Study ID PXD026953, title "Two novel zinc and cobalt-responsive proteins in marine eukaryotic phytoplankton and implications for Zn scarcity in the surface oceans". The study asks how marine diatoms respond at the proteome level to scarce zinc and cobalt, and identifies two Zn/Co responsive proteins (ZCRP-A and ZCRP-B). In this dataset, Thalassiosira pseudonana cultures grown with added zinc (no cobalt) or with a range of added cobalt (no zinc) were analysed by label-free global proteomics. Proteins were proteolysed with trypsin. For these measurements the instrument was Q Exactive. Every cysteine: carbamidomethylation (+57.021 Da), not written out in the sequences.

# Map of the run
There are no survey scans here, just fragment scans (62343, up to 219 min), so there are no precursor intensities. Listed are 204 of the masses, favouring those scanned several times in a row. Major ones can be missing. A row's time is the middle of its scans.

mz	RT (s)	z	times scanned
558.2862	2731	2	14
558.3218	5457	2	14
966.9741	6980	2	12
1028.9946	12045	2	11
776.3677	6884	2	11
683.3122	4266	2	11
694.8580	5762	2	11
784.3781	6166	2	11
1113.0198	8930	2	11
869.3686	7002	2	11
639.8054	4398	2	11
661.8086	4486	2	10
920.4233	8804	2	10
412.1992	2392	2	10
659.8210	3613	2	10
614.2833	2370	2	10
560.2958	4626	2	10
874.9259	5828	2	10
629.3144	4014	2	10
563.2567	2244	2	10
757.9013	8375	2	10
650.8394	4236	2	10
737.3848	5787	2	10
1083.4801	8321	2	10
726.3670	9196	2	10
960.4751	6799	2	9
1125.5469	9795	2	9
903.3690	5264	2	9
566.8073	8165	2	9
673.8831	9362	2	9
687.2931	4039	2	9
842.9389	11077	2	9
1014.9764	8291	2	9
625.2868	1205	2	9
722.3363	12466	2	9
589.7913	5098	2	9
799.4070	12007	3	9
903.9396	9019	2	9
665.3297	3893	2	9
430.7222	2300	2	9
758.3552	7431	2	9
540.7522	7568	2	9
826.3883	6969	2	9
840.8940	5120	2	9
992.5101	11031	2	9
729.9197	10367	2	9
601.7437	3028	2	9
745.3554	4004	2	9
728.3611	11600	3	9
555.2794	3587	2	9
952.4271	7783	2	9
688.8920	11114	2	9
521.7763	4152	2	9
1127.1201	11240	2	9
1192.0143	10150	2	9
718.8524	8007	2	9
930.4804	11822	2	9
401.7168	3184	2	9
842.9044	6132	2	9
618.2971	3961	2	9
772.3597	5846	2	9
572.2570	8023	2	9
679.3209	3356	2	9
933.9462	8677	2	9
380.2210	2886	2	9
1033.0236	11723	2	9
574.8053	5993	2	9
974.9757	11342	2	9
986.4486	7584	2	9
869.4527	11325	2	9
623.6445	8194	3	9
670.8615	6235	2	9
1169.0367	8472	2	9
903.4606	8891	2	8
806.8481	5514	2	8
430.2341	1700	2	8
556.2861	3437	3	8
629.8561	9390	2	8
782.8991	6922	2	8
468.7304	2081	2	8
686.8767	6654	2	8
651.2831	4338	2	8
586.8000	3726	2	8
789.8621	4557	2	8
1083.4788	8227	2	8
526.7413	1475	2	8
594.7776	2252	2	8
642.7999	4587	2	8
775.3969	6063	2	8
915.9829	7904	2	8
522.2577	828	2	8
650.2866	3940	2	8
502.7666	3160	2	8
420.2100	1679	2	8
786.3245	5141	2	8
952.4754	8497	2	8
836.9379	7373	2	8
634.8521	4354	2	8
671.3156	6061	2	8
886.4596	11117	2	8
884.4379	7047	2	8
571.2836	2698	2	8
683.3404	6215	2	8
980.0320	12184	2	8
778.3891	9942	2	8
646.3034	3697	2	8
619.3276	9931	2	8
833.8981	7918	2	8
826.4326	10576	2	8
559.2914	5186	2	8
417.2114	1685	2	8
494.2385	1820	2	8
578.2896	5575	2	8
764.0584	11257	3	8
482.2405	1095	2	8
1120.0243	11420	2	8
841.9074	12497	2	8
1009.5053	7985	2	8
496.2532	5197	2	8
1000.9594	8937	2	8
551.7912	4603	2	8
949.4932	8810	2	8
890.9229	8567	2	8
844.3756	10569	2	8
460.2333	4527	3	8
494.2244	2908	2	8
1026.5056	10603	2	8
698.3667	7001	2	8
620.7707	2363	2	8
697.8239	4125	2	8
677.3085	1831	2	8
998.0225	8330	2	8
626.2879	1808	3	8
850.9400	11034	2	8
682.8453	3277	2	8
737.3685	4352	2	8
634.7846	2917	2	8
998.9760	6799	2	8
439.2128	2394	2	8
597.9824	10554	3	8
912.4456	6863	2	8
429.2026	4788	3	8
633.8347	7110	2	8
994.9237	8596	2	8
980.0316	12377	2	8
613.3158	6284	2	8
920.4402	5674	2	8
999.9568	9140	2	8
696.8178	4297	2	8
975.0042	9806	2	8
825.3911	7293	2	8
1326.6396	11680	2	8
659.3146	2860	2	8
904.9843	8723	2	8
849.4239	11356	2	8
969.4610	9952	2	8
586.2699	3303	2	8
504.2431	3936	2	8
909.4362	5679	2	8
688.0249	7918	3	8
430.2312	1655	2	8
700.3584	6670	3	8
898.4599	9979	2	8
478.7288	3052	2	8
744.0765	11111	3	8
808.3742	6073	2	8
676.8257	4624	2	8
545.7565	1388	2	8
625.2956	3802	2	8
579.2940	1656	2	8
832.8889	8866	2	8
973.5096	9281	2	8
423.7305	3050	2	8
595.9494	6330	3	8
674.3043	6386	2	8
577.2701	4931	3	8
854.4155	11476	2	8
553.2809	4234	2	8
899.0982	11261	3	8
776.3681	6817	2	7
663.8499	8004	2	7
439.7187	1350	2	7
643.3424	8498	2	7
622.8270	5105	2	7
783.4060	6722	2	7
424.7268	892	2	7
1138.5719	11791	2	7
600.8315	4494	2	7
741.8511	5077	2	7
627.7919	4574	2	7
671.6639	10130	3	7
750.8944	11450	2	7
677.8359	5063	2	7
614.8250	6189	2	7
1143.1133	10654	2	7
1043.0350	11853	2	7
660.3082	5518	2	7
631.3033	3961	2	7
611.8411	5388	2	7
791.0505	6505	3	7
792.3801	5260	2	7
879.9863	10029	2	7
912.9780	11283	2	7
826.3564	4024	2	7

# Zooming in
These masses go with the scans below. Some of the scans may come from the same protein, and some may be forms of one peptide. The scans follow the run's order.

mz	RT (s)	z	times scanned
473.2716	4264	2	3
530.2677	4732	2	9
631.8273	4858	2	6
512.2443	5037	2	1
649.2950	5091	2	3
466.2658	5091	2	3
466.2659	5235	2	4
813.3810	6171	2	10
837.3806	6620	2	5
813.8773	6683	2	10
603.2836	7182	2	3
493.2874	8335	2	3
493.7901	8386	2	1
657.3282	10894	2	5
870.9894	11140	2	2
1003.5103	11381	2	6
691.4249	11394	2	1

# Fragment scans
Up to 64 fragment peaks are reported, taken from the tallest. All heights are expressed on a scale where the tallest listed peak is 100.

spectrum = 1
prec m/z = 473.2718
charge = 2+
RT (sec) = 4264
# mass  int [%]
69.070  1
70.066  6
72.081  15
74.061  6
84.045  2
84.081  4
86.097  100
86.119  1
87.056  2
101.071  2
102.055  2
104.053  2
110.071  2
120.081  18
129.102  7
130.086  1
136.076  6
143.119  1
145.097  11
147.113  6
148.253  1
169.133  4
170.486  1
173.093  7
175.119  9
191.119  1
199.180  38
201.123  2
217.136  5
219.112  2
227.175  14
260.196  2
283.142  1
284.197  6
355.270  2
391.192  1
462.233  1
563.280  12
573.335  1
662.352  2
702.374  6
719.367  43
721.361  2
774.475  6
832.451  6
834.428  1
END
Candidate sequences: no reliable match

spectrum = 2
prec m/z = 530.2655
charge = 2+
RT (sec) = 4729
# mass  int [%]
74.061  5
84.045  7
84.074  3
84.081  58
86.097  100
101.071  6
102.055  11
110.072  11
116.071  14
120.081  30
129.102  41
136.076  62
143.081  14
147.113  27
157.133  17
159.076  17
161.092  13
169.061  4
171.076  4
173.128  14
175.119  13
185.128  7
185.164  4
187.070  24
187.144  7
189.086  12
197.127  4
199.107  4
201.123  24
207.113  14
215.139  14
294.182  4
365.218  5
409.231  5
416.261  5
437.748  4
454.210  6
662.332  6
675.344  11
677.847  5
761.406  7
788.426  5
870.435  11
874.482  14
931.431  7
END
Candidate sequences:
1. KNTYVCFK (prob. 0.95)
From: WSC domain-containing protein (THAPSDRAFT_23684, B8C6H5, Thalassiosira pseudonana)
Peak annotations: y1 +K = 147.113; y2 +F = 294.182; y3 +C = 454.210; y7 = 931.431; y1-H2O = 129.102; imm(T) = 74.061; imm(K-NH3) = 84.081; imm(F) = 120.081; imm(Y) = 136.076

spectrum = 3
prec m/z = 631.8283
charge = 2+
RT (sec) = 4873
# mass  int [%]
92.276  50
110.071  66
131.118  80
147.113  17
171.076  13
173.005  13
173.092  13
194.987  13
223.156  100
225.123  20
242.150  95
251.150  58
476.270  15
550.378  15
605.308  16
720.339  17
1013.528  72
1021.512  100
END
Candidate sequences:
1. LQTSLDESIEK (prob. 0.99)
From: Uncharacterized protein (THAPSDRAFT_4700, B8C018, Thalassiosira pseudonana)
Peak annotations: y1 +K = 147.113; y4 +SIE = 476.270; y5 +E = 605.308; y6 +D = 720.339; y9 +TSL = 1021.512; b2 +LQ = 242.150; b2-NH3 = 225.123

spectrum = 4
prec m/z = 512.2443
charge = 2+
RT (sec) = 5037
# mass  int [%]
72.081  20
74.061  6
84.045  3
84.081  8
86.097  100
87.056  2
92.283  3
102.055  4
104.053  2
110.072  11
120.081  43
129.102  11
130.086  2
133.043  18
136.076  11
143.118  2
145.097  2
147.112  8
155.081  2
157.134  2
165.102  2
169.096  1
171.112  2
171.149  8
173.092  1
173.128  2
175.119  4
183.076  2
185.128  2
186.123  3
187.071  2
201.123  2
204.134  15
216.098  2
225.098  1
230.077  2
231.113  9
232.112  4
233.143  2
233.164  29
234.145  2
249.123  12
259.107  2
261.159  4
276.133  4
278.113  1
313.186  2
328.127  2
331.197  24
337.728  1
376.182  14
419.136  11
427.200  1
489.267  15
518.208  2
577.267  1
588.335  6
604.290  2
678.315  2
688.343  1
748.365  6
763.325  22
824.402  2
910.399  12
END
Candidate sequences:
1. IFGEMDPSK (prob. 0.98)
From: Glyceraldehyde-3-phosphate dehydrogenase (gapC3, B8C247, Thalassiosira pseudonana)
Peak annotations: y1 +K = 147.112; y2 +S = 234.145; y3 +P = 331.197; y5 +MD = 577.267; y7 +GE = 763.325; y8 +F = 910.399; b2 +IF = 261.159; y1-H2O = 129.102; y1-NH3 = 130.086; y3-H2O = 313.186; a2 = 233.164; int. GE = 187.071; imm(E-H2O) = 84.045; imm(K-NH3) = 84.081; imm(L/I) = 86.097; imm(E) = 102.055; imm(M) = 104.053; imm(F) = 120.081

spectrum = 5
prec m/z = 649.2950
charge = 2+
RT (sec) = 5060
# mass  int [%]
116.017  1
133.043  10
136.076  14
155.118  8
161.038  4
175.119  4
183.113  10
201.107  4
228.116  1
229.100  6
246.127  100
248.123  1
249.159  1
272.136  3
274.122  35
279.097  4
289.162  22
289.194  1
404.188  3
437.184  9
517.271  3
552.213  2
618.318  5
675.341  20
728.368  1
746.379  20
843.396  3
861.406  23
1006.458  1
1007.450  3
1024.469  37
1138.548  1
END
Candidate sequences:
1. CLYDAGTLDNR (prob. 0.99)
From: WSC domain-containing protein (THAPSDRAFT_23684, B8C6H5, Thalassiosira pseudonana)
Peak annotations: y1 +R = 175.119; y2 +N = 289.162; y3 +D = 404.188; y4 +L = 517.271; y5 +T = 618.318; y6 +G = 675.341; y7 +A = 746.379; y8 +D = 861.406; y9 +Y = 1024.469; b2 +CL = 274.122; b3 +Y = 437.184; b4 +D = 552.213; y2-NH3 = 272.136; y7-H2O = 728.368; y8-H2O = 843.396; y9-H2O = 1006.458; y9-NH3 = 1007.450; a1 = 133.043; a2 = 246.127; int. YD = 279.097; imm(Y) = 136.076

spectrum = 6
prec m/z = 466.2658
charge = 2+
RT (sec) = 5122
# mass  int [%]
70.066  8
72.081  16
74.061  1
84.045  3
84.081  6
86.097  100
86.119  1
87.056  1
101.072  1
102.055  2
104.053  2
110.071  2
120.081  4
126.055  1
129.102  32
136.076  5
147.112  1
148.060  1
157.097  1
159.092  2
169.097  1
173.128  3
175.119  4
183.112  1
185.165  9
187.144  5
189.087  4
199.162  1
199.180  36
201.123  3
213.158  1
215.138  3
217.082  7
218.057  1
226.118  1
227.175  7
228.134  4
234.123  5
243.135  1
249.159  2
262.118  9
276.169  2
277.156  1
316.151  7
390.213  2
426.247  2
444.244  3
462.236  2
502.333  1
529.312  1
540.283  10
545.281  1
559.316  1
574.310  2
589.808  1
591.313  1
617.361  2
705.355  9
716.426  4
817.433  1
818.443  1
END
Candidate sequences:
1. IINFKPAE (prob. 0.99)
From: Triosephosphate isomerase (TPI1, B8C5E1, Thalassiosira pseudonana)
Peak annotations: y1 +E = 148.060; y3 +PA = 316.151; y4 +K = 444.244; y5 +F = 591.313; y6 +N = 705.355; y7 +I = 818.443; b2 +II = 227.175; a2 = 199.180; int. PA = 169.097; int. IN = 228.134; int. NF-CO = 234.123; int. NF = 262.118; int. FK = 276.169; int. NFK = 390.213; imm(P) = 70.066; imm(E-H2O) = 84.045; imm(K-NH3) = 84.081; imm(L/I) = 86.097; imm(N) = 87.056; imm(E) = 102.055; imm(F) = 120.081

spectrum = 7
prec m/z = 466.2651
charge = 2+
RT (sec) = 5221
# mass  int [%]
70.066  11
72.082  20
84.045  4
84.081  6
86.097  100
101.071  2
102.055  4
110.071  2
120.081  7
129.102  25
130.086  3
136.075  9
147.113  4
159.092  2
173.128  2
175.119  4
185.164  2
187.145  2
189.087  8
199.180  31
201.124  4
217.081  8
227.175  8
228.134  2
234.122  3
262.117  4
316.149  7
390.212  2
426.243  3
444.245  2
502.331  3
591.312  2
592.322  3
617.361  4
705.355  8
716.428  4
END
Same precursor as scan 6, but 2 min later. Recurring here: that scan's b2, y3, y4, y5 and y6.
Candidate sequences:
1. IINFKPAE (prob. 0.95)
From: Triosephosphate isomerase (TPI1, B8C5E1, Thalassiosira pseudonana)
Peak annotations: y3 +PAE = 316.149; y4 +K = 444.245; y5 +F = 591.312; y6 +N = 705.355; b2 +II = 227.175; a2 = 199.180; int. IN = 228.134; int. NF-CO = 234.122; int. NF = 262.117; int. NFK = 390.212; imm(P) = 70.066; imm(E-H2O) = 84.045; imm(K-NH3) = 84.081; imm(L/I) = 86.097; imm(E) = 102.055; imm(F) = 120.081

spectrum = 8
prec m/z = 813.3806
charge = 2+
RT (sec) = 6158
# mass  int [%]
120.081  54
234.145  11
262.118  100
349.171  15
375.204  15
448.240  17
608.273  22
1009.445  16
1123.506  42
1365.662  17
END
Candidate sequences:
1. FNLQNSNSLCVDSK (prob. 0.99)
From: WSC domain-containing protein (THAPSDRAFT_23684, B8C6H5, Thalassiosira pseudonana)
Peak annotations: y2 +SK = 234.145; y3 +D = 349.171; y4 +V = 448.240; y5 +C = 608.273; y10 = 1123.506; b2 +FN = 262.118; b3 +L = 375.204; imm(F) = 120.081

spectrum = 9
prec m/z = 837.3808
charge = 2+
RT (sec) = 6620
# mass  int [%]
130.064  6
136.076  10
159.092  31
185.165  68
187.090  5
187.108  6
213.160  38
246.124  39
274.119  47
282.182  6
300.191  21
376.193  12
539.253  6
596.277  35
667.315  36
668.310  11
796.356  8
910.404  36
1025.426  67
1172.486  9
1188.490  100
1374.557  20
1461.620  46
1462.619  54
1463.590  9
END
Candidate sequences:
1. LVSWYDNEAGYSNR (prob. 0.99)
From: Glyceraldehyde-3-phosphate dehydrogenase (gapC3, B8C247, Thalassiosira pseudonana)
Peak annotations: y3 +SNR = 376.193; y4 +Y = 539.253; y5 +G = 596.277; y6 +A = 667.315; y7 +E = 796.356; y8 +N = 910.404; y9 +D = 1025.426; y10 +Y = 1188.490; y11 +W = 1374.557; b2 +LV = 213.160; b3 +S = 300.191; b3-H2O = 282.182; a2 = 185.165; int. VS = 187.108; int. SW-CO = 246.124; int. SW = 274.119; imm(Y) = 136.076; imm(W) = 159.092

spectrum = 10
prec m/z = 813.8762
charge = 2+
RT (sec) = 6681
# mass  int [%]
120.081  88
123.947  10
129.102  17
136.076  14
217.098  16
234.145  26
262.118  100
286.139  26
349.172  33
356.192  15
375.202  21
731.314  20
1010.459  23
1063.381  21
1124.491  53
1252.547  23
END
Against scan 8, the neutral mass is about 0.99 Da heavier. Recurring here: scan 8's b2, b3, y2 and y3. Moved by the same mass: that scan's y10 to 1124.491.
Candidate sequences:
1. FNLQNSN[Deamidated]SLCVDSK (prob. 0.70)
2. FNLQN[Deamidated]SNSLCVDSK (prob. 0.10)
The site of the modification is ambiguous.
From: WSC domain-containing protein (THAPSDRAFT_23684, B8C6H5, Thalassiosira pseudonana), if the peptide is right
Peak annotations (top candidate): y2 +SK = 234.145; y3 +D = 349.172; y10 = 1124.491; y11 +Q = 1252.547; b2 +FN = 262.118; b3 +L = 375.202; y1-H2O = 129.102; int. NLQ = 356.192; imm(F) = 120.081

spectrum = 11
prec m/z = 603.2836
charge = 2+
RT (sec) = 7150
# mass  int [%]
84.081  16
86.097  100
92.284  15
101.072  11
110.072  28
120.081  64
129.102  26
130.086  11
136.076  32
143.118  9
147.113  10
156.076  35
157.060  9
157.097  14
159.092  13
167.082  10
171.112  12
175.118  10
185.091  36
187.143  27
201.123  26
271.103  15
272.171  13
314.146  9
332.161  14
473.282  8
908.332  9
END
Candidate sequences: no reliable match

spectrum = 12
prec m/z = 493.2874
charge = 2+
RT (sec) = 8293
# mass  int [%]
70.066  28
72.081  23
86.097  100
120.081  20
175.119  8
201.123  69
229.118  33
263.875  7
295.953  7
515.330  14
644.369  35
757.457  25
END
Candidate sequences:
1. DIIEILNR (prob. 0.90)
From: RNA helicase (THAPSDRAFT_42515, B8CDF5, Thalassiosira pseudonana)
Peak annotations: y1 +R = 175.119; y4 +ILN = 515.330; y5 +E = 644.369; y6 +I = 757.457; b2 +DI = 229.118; a2 = 201.123; imm(L/I) = 86.097

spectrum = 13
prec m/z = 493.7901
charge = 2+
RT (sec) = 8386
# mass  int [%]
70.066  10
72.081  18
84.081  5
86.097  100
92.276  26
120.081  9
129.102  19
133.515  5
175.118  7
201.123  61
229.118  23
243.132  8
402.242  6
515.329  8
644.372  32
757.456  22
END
Candidate sequences:
1. DIIEILNR isolated at M+1 (prob. 0.99)
From: RNA helicase (THAPSDRAFT_42515, B8CDF5, Thalassiosira pseudonana)
Peak annotations: y1 +R = 175.118; y3 +LN = 402.242; y4 +I = 515.329; y5 +E = 644.372; y6 +I = 757.456; b2 +DI = 229.118; a2 = 201.123; int. IE = 243.132; imm(L/I) = 86.097

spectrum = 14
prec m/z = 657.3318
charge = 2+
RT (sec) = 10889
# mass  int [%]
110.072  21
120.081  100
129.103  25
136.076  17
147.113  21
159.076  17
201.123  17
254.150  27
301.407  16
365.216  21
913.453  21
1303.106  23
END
Candidate sequences:
1. ASLETFNWFAK (prob. 0.90)
From: Uncharacterized protein (THAPSDRAFT_4700, B8C018, Thalassiosira pseudonana)
Peak annotations: y1 +K = 147.113; y3 +FA = 365.216; y7 = 913.453; b2 +AS = 159.076; y1-H2O = 129.103; y2-NH3 = 201.123; b3-H2O = 254.150; imm(F) = 120.081

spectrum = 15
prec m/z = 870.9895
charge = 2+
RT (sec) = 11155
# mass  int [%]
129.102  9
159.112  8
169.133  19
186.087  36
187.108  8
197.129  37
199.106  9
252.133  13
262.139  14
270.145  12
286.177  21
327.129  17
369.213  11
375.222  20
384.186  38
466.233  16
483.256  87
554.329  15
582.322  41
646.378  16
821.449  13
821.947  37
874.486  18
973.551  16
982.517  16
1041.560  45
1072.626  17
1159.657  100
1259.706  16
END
Candidate sequences:
1. VPTANVSVVDLTAVLDK (prob. 0.99)
From: Glyceraldehyde-3-phosphate dehydrogenase (gapC3, B8C247, Thalassiosira pseudonana)
Peak annotations: y2 +DK = 262.139; y3 +L = 375.222; y6 +TAV = 646.378; y8 +DL = 874.486; y9 +V = 973.551; y10 +V = 1072.626; y11 +S = 1159.657; y16(2+) = 821.449; b2 +VP = 197.129; b4 +TA = 369.213; b5 +N = 483.256; b6 +V = 582.322; b10 = 982.517; y1-H2O = 129.102; b5-NH3 = 466.233; a2 = 169.133; a6 = 554.329; int. VS-CO = 159.112; int. AN = 186.087; int. VS = 187.108; int. PT = 199.106; int. PTA-H2O = 252.133; int. PTA = 270.145; int. VSV = 286.177; int. PTAN = 384.186

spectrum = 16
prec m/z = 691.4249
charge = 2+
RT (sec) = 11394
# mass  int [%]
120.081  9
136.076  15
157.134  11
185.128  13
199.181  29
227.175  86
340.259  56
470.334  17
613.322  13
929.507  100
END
Candidate sequences:
1. ILLLPSLQEISR (prob. 0.85)
From: Uncharacterized protein (THAPSDRAFT_11731, B8CFE1, Thalassiosira pseudonana)
Peak annotations: y8 = 929.507; b2 +IL = 227.175; b3 +L = 340.259; a2 = 199.181

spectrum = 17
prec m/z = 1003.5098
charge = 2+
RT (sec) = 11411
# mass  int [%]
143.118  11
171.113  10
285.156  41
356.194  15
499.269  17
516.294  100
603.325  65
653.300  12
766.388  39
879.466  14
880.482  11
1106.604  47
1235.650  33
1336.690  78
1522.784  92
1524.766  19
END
Candidate sequences: no peptide assigned

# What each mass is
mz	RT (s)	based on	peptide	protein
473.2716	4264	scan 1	unknown	-
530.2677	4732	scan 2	KNTYVCFK	WSC domain-containing protein (B8C6H5)
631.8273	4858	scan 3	LQTSLDESIEK	Uncharacterized protein (B8C018)
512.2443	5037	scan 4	IFGEMDPSK	gapC3
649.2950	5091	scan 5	CLYDAGTLDNR	WSC domain-containing protein (B8C6H5)
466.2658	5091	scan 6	IINFKPAE	TPI1
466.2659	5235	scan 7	IINFKPAE	TPI1
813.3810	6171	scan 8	FNLQNSNSLCVDSK	WSC domain-containing protein (B8C6H5)
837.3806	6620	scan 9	LVSWYDNEAGYSNR	gapC3
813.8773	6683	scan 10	FNLQNSN[Deamidated]SLCVDSK (uncertain)	WSC domain-containing protein (B8C6H5), if the peptide is right
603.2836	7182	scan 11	unknown	-
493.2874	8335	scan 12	DIIEILNR	RNA helicase (B8CDF5)
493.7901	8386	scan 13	DIIEILNR isolated at M+1	RNA helicase (B8CDF5)
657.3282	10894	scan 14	ASLETFNWFAK	Uncharacterized protein (B8C018)
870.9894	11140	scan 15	VPTANVSVVDLTAVLDK	gapC3
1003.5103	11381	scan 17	unknown	-
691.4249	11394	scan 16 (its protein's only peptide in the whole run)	ILLLPSLQEISR	Uncharacterized protein (B8CFE1) (rests on one peptide)

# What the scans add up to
- Scans 2, 5 and 8: 3 peptides of WSC domain-containing protein (THAPSDRAFT_23684, B8C6H5, Thalassiosira pseudonana). These scans cover residues 54-67, 115-125 and 151-158 of its 176 residues. Scan 10 may belong here too.
- Scans 3 and 14: 2 peptides of Uncharacterized protein (THAPSDRAFT_4700, B8C018, Thalassiosira pseudonana). These scans cover residues 214-224 and 235-245 of its 330 residues.
- Scans 4, 9 and 15: 3 peptides of Glyceraldehyde-3-phosphate dehydrogenase (gapC3, B8C247, Thalassiosira pseudonana). These scans cover residues 77-85, 236-252 and 311-324 of its 336 residues.